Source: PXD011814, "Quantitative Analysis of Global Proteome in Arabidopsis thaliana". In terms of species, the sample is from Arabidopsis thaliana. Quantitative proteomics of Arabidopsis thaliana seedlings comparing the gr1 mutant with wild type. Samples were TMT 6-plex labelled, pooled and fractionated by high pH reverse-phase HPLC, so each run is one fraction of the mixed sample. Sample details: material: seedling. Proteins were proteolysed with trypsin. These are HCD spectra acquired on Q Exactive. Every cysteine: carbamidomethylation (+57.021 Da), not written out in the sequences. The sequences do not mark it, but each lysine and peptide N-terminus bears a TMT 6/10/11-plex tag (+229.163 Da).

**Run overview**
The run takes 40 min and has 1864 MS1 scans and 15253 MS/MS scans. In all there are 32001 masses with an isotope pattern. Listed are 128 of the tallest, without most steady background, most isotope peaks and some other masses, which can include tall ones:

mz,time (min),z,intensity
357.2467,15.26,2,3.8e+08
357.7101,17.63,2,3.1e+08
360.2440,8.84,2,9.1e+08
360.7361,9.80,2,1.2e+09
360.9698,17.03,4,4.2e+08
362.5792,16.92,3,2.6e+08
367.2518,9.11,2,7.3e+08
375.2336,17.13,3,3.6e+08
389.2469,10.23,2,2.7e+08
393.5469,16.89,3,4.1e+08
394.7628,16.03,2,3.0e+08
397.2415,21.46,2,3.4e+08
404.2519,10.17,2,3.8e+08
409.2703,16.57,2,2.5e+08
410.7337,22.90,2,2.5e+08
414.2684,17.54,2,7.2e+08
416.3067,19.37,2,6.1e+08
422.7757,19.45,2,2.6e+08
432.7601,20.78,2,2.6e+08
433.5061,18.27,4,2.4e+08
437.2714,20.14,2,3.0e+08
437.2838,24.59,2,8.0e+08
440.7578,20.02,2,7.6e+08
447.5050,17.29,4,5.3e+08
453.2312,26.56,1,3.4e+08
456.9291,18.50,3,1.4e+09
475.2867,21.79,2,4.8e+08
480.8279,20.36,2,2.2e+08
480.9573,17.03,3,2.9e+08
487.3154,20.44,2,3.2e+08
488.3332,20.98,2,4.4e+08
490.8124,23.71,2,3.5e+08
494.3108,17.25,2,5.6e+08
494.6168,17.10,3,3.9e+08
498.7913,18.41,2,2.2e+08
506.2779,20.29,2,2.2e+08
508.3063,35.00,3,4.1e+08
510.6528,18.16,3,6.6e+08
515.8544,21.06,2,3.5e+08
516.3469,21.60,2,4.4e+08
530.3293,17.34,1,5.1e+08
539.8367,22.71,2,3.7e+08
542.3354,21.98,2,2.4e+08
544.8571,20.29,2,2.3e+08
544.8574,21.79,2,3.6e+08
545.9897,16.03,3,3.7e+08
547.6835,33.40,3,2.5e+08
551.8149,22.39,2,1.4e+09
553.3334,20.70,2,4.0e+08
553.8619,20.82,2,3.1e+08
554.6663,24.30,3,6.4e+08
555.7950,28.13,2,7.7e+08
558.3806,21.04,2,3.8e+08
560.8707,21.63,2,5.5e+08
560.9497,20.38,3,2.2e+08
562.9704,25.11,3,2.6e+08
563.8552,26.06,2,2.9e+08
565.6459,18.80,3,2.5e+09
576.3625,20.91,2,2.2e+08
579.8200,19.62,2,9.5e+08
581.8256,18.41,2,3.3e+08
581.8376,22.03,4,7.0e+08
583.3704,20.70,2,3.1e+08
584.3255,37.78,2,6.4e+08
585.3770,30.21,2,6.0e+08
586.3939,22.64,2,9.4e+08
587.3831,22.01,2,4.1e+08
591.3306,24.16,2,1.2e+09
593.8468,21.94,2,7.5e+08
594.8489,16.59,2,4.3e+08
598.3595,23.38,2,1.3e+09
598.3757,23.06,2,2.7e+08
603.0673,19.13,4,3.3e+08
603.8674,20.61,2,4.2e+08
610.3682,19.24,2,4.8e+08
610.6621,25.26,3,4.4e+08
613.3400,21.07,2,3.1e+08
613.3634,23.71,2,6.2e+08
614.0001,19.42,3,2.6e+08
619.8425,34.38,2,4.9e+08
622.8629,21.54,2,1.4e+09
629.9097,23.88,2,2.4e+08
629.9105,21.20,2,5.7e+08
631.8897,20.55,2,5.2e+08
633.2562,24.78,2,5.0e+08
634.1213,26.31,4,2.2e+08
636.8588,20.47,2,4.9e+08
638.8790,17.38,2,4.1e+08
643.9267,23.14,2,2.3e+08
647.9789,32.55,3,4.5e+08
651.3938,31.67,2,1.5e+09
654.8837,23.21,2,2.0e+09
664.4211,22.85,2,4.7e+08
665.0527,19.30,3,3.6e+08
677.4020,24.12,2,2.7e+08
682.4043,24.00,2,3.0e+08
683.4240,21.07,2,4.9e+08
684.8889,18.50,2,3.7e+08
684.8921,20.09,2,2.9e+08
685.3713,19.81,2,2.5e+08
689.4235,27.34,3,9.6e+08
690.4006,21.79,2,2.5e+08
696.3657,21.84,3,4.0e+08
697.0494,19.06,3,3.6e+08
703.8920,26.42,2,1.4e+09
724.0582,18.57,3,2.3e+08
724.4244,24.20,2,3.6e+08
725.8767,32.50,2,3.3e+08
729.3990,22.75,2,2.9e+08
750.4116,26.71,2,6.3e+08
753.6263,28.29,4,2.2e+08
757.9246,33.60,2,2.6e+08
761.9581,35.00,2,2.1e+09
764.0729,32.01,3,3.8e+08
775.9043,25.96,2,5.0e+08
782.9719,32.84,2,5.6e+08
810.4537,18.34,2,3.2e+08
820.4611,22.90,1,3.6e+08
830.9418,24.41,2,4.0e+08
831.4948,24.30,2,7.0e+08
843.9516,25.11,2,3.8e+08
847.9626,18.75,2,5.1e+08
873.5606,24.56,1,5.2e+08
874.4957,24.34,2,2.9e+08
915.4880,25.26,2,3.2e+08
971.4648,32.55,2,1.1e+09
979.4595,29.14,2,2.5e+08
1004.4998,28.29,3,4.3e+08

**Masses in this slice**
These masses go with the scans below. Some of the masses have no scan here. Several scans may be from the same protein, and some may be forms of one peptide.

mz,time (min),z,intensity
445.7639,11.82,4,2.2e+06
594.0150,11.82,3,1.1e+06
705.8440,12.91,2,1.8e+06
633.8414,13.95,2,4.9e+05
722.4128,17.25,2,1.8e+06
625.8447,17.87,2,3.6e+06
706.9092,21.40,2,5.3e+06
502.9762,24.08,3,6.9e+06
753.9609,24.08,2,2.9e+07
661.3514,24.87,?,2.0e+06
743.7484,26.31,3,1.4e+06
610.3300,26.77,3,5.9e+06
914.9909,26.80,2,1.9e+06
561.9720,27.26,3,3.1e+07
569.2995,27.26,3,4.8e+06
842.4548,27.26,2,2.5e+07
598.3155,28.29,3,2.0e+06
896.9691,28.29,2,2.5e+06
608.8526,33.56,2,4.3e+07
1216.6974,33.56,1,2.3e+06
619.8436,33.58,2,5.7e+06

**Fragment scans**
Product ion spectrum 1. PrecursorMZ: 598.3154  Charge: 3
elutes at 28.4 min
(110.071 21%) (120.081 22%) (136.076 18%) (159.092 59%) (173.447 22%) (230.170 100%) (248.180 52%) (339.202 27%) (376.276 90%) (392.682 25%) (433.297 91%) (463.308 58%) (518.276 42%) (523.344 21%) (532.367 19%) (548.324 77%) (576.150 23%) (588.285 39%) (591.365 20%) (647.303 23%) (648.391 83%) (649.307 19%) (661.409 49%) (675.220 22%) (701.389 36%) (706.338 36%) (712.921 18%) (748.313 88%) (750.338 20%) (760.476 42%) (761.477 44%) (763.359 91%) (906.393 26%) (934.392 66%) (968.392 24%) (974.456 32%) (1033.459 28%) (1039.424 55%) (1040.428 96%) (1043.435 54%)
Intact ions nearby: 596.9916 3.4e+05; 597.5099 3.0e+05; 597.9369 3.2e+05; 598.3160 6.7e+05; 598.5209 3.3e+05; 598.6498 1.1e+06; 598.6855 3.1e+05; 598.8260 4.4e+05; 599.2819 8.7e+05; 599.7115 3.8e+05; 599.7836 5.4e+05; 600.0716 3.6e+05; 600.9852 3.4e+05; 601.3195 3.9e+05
Labelled peaks:
230.170: intact tag
433.297: y2
376.276: y1
748.313: b4
548.324: y3
934.392: b5
159.092: Imm-W
661.409: y4
760.476: y5
588.285: b3
1033.459: b6
906.393: a5
Shortlist:
1. QDDCWVVIDGK (0.99)
Protein: Cytochrome b5 isoform A (CB5-A, Q9FDW8)

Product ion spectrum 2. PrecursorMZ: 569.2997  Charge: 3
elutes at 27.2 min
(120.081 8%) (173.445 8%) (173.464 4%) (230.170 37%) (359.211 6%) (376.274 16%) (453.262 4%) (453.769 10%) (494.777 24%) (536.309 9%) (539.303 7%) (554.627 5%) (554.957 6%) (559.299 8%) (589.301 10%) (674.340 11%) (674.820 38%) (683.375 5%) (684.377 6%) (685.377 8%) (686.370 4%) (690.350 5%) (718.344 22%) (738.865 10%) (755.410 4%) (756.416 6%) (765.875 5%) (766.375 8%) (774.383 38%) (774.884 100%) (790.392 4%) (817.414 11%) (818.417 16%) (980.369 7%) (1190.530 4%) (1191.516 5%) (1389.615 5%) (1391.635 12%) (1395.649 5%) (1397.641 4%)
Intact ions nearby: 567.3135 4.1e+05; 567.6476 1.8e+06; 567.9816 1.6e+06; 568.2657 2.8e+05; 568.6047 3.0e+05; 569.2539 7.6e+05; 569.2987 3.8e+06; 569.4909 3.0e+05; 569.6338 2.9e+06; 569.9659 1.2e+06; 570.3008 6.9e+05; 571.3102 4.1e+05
Labelled peaks: no ion series assigned
Shortlist: unknown

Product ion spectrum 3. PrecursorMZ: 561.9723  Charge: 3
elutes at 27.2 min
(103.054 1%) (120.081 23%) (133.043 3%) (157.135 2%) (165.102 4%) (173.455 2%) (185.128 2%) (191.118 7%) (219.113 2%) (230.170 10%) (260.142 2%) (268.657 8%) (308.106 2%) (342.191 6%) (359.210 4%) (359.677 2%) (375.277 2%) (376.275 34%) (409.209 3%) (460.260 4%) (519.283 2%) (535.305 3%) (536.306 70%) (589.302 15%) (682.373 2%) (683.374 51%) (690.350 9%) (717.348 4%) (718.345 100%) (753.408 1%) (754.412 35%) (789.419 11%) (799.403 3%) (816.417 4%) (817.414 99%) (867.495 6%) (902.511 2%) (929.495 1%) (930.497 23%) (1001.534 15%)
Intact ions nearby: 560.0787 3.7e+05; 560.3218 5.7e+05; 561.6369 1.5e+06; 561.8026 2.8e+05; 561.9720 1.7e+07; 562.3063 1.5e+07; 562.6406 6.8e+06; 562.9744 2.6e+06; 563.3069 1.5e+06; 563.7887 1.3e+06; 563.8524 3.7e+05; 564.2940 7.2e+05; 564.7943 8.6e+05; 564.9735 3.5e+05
Labelled peaks:
718.345: b4
817.414: b5
536.306: y2
683.374: y3
754.412: y4
376.275: y1
120.081: Imm-F
930.497: b6
589.302: b3
1001.534: b7
789.419: a5
230.170: intact tag
690.350: a4
268.657: y2 2+
191.118: internal-AF-CO
867.495: y5
342.191: y3 2+
359.210: b1
460.260: b2
133.043: Imm-C(cam)
799.403: b5-H2O
260.142: y2-NH3 2+
219.113: internal-AF
308.106: internal-FC
519.283: y2-NH3
157.135: internal-LA-CO
185.128: internal-LA
Shortlist:
1. ETEEVLAFCK (0.99)
Protein: Cinnamyl alcohol dehydrogenase 4 (CAD4, P48523)

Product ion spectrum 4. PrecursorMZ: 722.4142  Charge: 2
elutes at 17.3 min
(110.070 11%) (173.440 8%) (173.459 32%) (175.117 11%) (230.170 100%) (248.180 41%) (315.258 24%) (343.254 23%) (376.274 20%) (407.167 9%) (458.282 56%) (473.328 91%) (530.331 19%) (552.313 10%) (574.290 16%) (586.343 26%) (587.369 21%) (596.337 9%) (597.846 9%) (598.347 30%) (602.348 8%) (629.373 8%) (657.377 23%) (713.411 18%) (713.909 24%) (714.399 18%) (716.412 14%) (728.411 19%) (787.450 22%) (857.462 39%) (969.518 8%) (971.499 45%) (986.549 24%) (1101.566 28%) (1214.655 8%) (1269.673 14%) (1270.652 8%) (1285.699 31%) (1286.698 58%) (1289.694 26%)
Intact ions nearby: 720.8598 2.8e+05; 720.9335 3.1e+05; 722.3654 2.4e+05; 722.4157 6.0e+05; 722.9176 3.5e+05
Labelled peaks:
230.170: intact tag
473.328: y2
458.282: b2
971.499: b7
857.462: b6
1101.566: y8
586.343: b3
986.549: y7
315.258: a1
713.909: p-NH3 2+
343.254: b1
657.377: b4
787.450: y5
587.369: y3
376.274: y1
728.411: b5
713.411: p-H2O 2+
716.412: y4
969.518: y7-NH3
Shortlist:
1. IDQAAENPK (0.99)
Protein: Dynamin-2B (DRP2B, Q9LQ55)

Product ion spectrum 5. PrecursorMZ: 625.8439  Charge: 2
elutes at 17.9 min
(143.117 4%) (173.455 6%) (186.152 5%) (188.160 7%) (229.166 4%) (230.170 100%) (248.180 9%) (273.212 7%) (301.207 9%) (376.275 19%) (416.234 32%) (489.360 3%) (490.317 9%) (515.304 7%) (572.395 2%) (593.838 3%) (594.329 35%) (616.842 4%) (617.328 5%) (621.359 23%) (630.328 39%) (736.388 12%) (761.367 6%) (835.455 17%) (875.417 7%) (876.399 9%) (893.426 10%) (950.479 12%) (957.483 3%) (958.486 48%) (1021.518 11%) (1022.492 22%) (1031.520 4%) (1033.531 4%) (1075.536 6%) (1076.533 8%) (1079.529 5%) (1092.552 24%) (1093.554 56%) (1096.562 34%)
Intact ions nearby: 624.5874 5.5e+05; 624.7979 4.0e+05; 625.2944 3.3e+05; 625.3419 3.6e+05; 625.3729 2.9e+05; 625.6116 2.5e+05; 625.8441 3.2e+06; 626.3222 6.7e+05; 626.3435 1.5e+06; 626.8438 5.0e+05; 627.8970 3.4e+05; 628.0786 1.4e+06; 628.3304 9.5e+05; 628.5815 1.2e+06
Labelled peaks:
230.170: intact tag
630.328: b4
416.234: b2
621.359: y3
376.275: y1
835.455: y5
736.388: y4
950.479: y6
490.317: y2
301.207: b1
273.212: a1
875.417: b6
515.304: b3
761.367: b5
617.328: p-NH3 2+
616.842: p-H2O 2+
Shortlist:
1. ADVDMNK (0.99)
Protein: Small ribosomal subunit protein uS13z/uS13y/uS13x (RPS18A, P34788)

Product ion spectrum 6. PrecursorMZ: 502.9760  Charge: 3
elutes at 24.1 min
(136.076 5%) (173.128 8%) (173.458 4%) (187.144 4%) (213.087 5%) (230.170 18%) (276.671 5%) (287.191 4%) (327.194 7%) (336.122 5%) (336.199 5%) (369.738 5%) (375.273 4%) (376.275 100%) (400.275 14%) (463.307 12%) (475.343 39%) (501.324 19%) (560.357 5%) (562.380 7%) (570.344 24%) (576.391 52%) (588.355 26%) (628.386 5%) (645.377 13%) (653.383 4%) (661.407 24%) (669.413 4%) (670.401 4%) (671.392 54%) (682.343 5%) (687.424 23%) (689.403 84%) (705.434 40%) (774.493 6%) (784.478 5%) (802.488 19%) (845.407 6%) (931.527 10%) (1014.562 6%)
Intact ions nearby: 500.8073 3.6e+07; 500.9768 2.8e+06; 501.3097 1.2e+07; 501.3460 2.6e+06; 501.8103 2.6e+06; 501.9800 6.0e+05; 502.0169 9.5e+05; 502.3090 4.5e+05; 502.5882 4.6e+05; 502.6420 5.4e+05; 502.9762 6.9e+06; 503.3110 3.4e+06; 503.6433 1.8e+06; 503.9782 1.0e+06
Labelled peaks:
376.275: y1
689.403: b5
671.392: b5-H2O
576.391: y3
705.434: y4
475.343: y2
588.355: b4
570.344: b4-H2O
661.407: a5
687.424: y4-H2O
501.324: b3
802.488: b6
230.170: intact tag
400.275: b2
931.527: b7
774.493: a6
1014.562: b8-H2O
784.478: b6-H2O
560.357: a4
287.191: b1
Shortlist:
1. GLTSTIETVK (0.99)
Protein: Cinnamyl alcohol dehydrogenase 4 (CAD4, P48523)

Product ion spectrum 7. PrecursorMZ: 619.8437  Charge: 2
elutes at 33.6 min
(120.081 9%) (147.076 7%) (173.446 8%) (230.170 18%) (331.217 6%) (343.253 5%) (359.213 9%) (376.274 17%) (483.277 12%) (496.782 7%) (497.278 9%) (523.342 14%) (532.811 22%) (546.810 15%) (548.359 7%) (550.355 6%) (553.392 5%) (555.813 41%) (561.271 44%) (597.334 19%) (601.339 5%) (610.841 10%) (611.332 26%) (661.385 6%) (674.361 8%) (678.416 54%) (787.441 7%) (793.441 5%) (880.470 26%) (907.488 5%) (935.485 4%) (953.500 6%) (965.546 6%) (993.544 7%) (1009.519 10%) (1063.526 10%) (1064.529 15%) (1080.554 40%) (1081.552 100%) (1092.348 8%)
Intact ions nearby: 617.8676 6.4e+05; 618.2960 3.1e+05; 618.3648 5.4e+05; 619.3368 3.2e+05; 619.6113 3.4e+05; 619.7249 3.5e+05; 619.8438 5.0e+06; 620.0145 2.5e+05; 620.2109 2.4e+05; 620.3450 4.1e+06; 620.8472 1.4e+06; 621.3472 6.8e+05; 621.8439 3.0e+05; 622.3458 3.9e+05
Labelled peaks: no ion series assigned
Shortlist: no peptide assigned

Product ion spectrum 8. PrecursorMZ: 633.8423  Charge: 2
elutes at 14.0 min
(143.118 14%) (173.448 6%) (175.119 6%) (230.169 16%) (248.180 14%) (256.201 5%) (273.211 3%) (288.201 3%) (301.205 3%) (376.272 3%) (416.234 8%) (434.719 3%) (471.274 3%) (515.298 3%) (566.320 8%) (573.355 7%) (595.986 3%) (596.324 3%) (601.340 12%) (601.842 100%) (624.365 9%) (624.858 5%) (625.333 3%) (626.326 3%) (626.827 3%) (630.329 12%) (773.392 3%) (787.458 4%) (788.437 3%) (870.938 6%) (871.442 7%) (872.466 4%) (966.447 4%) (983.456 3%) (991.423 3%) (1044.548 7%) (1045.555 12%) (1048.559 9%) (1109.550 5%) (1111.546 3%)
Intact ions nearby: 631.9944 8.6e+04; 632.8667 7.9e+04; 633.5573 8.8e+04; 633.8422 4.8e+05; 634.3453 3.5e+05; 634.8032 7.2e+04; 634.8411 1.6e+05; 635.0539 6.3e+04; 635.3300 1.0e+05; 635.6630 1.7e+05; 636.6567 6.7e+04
Compared with scan 5, the neutral mass is about 16.00 Da heavier. The peaks in common include scan 5's b1, b2, b3, b4 and y1.
Labelled peaks:
601.842: p-CH4SO 2+
230.169: intact tag
630.329: b4
416.234: b2
573.355: y3-CH4SO
376.272: y1
515.298: b3
273.211: a1
301.205: b1
Shortlist:
1. ADVDM[Oxidation]NK (0.90)
Protein: Small ribosomal subunit protein uS13z/uS13y/uS13x (RPS18A, P34788)

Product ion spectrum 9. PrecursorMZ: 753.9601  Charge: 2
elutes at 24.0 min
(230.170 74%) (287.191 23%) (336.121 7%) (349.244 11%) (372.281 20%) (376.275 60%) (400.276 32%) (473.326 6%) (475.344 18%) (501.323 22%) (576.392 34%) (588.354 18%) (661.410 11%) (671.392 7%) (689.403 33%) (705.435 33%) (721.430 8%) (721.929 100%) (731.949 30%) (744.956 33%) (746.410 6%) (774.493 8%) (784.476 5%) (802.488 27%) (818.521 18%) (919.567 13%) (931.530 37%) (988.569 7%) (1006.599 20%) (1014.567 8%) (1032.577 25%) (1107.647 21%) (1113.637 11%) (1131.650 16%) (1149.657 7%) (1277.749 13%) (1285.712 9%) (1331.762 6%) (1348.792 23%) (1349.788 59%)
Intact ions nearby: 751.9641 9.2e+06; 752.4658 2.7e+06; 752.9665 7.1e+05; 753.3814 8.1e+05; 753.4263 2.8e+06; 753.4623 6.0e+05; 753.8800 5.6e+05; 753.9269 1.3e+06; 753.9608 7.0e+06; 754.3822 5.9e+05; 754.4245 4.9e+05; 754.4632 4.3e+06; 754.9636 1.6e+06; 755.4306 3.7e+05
The same neutral mass as scan 6, in a different charge state and at about the same time. The peaks in common include that scan's b4, b5, b6, b7, y1, y2, y3 and y4.
Labelled peaks:
230.170: intact tag
376.275: y1
931.530: b7
576.392: y3
705.435: y4
689.403: b5
744.956: p-H2O 2+
400.276: b2
802.488: b6
1032.577: b8
287.191: b1
501.323: b3
1107.647: y8
1006.599: y7
372.281: a2
818.521: y5
475.344: y2
588.354: b4
1131.650: b9
919.567: y6
1113.637: b9-H2O
661.410: a5
1014.567: b8-H2O
774.493: a6
671.392: b5-H2O
473.326: a3
784.476: b6-H2O
Shortlist:
1. GLTSTIETVK (0.99)
Protein: Cinnamyl alcohol dehydrogenase 4 (CAD4, P48523)

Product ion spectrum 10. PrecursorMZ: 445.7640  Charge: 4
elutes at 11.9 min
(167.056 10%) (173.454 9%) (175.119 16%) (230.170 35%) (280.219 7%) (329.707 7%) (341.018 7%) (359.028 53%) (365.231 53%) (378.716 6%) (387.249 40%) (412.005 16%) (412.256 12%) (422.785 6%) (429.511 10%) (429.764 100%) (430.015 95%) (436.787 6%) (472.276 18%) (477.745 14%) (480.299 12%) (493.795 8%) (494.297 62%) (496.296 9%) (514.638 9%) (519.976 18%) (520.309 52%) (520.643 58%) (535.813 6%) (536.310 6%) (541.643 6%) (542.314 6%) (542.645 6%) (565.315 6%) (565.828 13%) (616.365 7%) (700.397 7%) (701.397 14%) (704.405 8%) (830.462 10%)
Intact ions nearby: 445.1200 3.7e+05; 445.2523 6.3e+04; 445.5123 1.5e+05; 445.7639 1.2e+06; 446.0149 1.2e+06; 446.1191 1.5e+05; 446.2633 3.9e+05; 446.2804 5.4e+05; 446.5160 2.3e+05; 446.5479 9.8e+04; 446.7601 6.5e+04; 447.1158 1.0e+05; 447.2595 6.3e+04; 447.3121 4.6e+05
Labelled peaks:
429.764: p-CH4SO 4+
430.015: p-CH4SO 4+ M+1
494.297: b5 2+
387.249: b3 2+
230.170: intact tag
175.119: y1
436.787: b4 2+
Shortlist:
1. KADVDM[Oxidation]NKR (0.90)
Protein: Small ribosomal subunit protein uS13z/uS13y/uS13x (RPS18A, P34788)

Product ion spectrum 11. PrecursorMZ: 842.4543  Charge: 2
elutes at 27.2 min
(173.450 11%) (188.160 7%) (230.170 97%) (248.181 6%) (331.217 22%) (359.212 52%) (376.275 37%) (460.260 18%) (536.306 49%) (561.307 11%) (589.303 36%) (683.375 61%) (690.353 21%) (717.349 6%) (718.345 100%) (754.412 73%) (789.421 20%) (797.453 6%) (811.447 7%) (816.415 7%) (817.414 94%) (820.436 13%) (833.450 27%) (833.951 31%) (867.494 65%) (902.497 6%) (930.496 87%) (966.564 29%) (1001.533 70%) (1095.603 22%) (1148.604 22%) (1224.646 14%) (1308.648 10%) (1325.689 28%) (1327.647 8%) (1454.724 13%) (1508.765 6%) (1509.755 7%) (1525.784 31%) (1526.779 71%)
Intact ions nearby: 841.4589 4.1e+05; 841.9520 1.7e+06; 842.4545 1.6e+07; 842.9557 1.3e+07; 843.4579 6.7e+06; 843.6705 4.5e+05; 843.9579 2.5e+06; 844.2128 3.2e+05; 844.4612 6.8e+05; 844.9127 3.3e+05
The same neutral mass as scan 3, at another charge and at about the same time. The peaks in common include that scan's b5, b6, b7, y1, y2, y3, y4 and y5.
Labelled peaks:
718.345: b4
230.170: intact tag
817.414: b5
930.496: b6
754.412: y4
1001.533: b7
867.494: y5
683.375: y3
359.212: b1
536.306: y2
376.275: y1
589.303: b3
833.951: p-H2O 2+ M+1
966.564: y6
1325.689: y9
833.450: p-H2O 2+
331.217: a1
1148.604: b8
1095.603: y7
690.353: a4
789.421: a5
460.260: b2
1224.646: y8
561.307: a3
902.497: a6
Shortlist:
1. ETEEVLAFCK (0.99)
Protein: Cinnamyl alcohol dehydrogenase 4 (CAD4, P48523)

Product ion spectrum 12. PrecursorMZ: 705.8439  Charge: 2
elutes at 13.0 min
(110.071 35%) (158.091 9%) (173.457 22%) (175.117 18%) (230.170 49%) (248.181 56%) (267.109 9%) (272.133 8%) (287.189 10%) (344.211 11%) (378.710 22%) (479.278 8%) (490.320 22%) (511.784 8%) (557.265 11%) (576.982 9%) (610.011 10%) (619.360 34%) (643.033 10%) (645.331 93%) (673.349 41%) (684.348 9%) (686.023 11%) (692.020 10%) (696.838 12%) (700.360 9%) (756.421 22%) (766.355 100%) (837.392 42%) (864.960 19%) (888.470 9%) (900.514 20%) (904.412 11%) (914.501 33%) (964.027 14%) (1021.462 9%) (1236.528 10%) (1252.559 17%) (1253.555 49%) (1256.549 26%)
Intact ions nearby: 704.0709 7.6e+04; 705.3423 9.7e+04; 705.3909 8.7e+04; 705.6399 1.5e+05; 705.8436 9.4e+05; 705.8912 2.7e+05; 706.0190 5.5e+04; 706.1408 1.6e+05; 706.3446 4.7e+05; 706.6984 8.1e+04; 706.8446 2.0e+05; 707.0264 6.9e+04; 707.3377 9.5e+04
Labelled peaks:
766.355: b6
645.331: y7
230.170: intact tag
837.392: b7
175.117: y1
696.838: p-H2O 2+
904.412: y10
344.211: b2
557.265: y6-NH3
287.189: b1
158.091: y1-NH3
1021.462: b9
272.133: y3-NH3
479.278: a3
Shortlist:
1. GGYGSDAPSTGGR (0.99)
Protein: Transcription initiation factor TFIID subunit 15b (TAF15B, Q94KD0)

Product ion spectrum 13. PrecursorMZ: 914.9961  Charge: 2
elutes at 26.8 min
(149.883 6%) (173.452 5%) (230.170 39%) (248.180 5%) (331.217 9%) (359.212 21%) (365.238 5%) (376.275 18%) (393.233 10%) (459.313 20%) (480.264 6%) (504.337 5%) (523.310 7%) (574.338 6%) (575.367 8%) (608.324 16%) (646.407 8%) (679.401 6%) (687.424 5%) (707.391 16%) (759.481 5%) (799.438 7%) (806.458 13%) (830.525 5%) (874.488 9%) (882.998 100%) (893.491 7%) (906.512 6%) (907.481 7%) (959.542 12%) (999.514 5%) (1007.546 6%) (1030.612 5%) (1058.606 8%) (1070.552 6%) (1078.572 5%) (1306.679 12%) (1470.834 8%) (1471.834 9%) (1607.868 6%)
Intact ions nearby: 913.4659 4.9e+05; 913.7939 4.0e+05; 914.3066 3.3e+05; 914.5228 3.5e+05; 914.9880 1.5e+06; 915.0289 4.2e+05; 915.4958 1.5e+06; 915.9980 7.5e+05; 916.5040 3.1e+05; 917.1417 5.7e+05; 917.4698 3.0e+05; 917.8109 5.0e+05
Labelled peaks:
882.998: p-CH4SO 2+
230.170: intact tag
459.313: y2-CH4SO
376.275: y1
707.391: b4
608.324: b3
806.458: b5
1306.679: b10
393.233: b1
1058.606: y8-CH4SO
523.310: y2
893.491: b6
480.264: b2
679.401: a4
574.338: y3-CH4SO
365.238: a1
1078.572: b8
687.424: y4-CH4SO
Shortlist:
1. YSQVVSNALDM[Oxidation]K (0.99)
Protein: Small ribosomal subunit protein uS13z/uS13y/uS13x (RPS18A, P34788)

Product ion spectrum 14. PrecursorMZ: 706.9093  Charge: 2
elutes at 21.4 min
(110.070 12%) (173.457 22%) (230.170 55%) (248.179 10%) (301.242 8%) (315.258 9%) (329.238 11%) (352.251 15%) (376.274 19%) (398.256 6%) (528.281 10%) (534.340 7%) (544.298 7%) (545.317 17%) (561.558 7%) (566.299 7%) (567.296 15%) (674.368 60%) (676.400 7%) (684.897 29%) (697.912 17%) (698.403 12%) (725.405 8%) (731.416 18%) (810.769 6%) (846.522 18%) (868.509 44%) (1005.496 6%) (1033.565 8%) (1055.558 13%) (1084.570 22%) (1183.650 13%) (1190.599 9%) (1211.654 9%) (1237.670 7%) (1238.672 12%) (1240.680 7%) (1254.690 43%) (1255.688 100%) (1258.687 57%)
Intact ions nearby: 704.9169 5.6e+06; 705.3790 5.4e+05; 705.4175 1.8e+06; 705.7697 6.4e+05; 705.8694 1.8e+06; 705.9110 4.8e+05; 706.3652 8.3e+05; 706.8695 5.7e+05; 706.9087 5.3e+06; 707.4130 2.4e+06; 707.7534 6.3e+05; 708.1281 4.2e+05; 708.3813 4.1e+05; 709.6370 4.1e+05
Labelled peaks: no ion series assigned
Shortlist: unassigned

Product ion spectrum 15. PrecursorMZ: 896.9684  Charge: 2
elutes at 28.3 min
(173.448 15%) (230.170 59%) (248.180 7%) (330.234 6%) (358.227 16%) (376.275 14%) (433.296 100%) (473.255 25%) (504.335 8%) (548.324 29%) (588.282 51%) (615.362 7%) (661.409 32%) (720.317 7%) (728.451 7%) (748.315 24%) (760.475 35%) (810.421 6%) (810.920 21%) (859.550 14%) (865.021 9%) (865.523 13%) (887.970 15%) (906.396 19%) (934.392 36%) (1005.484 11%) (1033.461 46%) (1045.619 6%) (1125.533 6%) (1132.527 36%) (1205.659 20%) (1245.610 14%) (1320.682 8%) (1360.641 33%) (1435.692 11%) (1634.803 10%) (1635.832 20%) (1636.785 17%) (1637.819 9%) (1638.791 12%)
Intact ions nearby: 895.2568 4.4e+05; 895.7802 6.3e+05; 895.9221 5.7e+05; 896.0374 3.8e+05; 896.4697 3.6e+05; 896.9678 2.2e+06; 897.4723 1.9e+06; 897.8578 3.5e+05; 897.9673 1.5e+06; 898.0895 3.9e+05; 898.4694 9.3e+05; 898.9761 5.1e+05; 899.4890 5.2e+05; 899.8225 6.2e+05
The same neutral mass as scan 1, at another charge and at about the same time. The peaks in common include that scan's b4, b5, b6, y1, y2, y3, y4 and y5.
Labelled peaks:
433.296: y2
230.170: intact tag
588.282: b3
1033.461: b6
1132.527: b7
934.392: b5
760.475: y5
1360.641: b9
661.409: y4
548.324: y3
473.255: b2
748.315: b4
1205.659: y8
906.396: a5
358.227: b1
887.970: p-H2O 2+
859.550: y6
376.275: y1
1245.610: b8
1320.682: y9
720.317: a4
1045.619: y7
330.234: a1
Shortlist:
1. QDDCWVVIDGK (0.99)
Protein: Cytochrome b5 isoform A (CB5-A, Q9FDW8)

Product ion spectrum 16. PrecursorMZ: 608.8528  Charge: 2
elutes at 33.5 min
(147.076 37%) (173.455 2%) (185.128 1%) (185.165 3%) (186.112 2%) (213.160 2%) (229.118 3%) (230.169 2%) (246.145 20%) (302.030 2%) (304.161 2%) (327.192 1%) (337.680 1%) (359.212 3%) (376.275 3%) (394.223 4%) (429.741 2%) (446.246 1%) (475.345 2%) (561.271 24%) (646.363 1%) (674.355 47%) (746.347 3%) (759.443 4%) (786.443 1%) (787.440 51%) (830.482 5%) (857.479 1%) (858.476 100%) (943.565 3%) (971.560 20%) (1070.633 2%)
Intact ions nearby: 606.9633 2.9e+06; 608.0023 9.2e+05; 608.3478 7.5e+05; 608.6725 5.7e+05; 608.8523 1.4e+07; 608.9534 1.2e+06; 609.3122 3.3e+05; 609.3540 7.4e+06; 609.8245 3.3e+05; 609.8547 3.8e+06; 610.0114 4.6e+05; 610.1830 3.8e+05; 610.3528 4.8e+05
Labelled peaks:
858.476: b6
787.440: b5
674.355: b4
147.076: y1
561.271: b3
971.560: b7
246.145: y2
830.482: a6
759.443: a5
943.565: a7
185.165: internal-IV-CO
359.212: b1
229.118: y2-NH3
230.169: intact tag
1070.633: b8
213.160: internal-IV
646.363: a4
185.128: internal-LA
446.246: b2
Shortlist:
1. ESDLLAIVQ (0.99)
Protein: 10 kDa chaperonin 1, chloroplastic (CPN10-1, Q9M1C2)

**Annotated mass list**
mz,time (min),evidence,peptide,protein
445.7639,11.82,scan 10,KADVDM[Oxidation]NKR,RPS18A
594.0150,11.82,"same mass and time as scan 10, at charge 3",KADVDM[Oxidation]NKR,RPS18A
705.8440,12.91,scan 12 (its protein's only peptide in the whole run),GGYGSDAPSTGGR,TAF15B (rests on one peptide)
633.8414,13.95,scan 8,ADVDM[Oxidation]NK,RPS18A
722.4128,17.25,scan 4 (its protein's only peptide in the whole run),IDQAAENPK,DRP2B (rests on one peptide)
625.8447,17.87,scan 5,ADVDMNK,RPS18A
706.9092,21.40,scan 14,unassigned,-
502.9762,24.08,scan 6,GLTSTIETVK,CAD4
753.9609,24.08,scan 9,GLTSTIETVK,CAD4
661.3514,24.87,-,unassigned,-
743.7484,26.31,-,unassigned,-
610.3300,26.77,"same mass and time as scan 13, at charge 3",YSQVVSNALDM[Oxidation]K,RPS18A
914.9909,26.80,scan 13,YSQVVSNALDM[Oxidation]K,RPS18A
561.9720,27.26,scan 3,ETEEVLAFCK,CAD4
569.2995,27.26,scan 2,unassigned,-
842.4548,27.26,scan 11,ETEEVLAFCK,CAD4
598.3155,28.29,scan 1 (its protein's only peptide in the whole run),QDDCWVVIDGK,CB5-A (rests on one peptide)
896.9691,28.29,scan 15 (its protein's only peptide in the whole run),QDDCWVVIDGK,CB5-A (rests on one peptide)
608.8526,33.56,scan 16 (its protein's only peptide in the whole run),ESDLLAIVQ,CPN10-1 (rests on one peptide)
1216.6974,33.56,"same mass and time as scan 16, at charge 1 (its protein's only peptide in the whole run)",ESDLLAIVQ,CPN10-1 (rests on one peptide)
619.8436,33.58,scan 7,unassigned,-

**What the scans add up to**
- Scans 3, 6, 9 and 11: 2 peptides of Cinnamyl alcohol dehydrogenase 4 (CAD4, P48523). These scans cover residues 306-315 and 318-327 of its 365 residues.
- Scans 5, 8, 10 and 13: 3 peptides of Small ribosomal subunit protein uS13z/uS13y/uS13x (RPS18A, P34788). These scans cover residues 47-55 and 95-106 of its 152 residues.